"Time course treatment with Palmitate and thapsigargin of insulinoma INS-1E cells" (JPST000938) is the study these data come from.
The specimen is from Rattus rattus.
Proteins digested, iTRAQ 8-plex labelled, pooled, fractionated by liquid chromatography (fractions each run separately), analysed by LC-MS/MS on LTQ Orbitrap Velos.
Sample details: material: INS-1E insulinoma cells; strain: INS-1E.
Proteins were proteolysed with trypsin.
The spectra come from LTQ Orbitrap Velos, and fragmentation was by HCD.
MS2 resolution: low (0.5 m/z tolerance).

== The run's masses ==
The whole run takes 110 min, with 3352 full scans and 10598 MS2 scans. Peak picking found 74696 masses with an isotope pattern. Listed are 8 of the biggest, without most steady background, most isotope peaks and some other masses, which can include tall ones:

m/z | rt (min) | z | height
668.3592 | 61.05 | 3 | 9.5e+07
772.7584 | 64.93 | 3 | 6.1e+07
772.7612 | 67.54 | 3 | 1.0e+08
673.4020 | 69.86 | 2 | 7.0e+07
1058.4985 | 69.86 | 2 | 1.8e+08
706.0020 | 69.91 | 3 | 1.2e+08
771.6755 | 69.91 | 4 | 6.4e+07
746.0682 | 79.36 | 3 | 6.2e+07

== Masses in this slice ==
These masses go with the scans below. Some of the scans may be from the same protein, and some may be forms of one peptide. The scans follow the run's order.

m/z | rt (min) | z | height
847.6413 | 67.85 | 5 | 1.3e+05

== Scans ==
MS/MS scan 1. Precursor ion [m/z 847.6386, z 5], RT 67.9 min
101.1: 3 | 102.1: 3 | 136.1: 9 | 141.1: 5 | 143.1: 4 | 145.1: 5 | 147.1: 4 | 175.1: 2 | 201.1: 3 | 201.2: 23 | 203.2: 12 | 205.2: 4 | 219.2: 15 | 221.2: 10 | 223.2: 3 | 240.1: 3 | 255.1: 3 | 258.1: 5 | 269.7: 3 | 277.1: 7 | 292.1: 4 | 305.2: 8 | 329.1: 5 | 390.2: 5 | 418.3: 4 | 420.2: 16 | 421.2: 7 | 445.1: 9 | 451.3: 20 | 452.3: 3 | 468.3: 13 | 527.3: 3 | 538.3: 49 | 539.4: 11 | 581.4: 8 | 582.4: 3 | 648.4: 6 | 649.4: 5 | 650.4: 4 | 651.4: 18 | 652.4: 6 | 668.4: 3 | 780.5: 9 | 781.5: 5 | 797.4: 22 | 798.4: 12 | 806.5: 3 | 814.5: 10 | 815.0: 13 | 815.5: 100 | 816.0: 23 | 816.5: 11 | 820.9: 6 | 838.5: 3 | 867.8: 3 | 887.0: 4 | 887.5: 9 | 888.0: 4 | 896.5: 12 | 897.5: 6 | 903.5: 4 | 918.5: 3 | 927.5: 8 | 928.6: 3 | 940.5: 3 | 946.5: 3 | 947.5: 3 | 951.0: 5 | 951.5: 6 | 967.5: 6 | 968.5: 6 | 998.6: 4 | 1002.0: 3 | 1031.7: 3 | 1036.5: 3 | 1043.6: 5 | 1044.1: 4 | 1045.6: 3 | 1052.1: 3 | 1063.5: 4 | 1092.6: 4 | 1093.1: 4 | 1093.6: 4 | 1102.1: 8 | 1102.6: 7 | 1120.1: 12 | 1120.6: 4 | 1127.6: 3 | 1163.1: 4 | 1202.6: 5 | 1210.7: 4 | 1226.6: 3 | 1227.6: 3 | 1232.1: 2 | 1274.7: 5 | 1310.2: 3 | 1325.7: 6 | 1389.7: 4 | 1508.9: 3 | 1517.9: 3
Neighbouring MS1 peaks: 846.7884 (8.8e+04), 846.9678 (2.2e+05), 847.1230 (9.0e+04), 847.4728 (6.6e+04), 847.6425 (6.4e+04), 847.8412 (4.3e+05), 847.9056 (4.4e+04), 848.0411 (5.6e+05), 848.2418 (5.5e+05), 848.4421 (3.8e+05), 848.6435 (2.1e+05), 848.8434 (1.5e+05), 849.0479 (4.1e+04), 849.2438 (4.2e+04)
Peak annotations: 451.3 = y(1); 452.3 = y(1) isotope; 538.3 = y(2); 780.5 = y(4)-17; 781.5 = y(4)-17 isotope; 797.4 = y(4); 798.4 = y(4) isotope; 1102.6 = y(16)^2+; 1325.7 = y(20)^2+
Proposed peptides:
1) (itraq8)-SFNPFFPLLGC(cam)FTTPGVQLWAVWAMQHVC(cam)SK(itraq8) - likely, 70%
2) something else - unlikely, 30%
Protein: Zyg-11 family member B, cell cycle regulator (Zyg11b, F1M8P2, Rattus norvegicus), if the peptide is right

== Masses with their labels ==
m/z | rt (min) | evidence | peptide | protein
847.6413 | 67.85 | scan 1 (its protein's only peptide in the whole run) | (itraq8)-SFNPFFPLLGC(cam)FTTPGVQLWAVWAMQHVC(cam)SK(itraq8) (uncertain) | Zyg11b, if the peptide is right (rests on one peptide)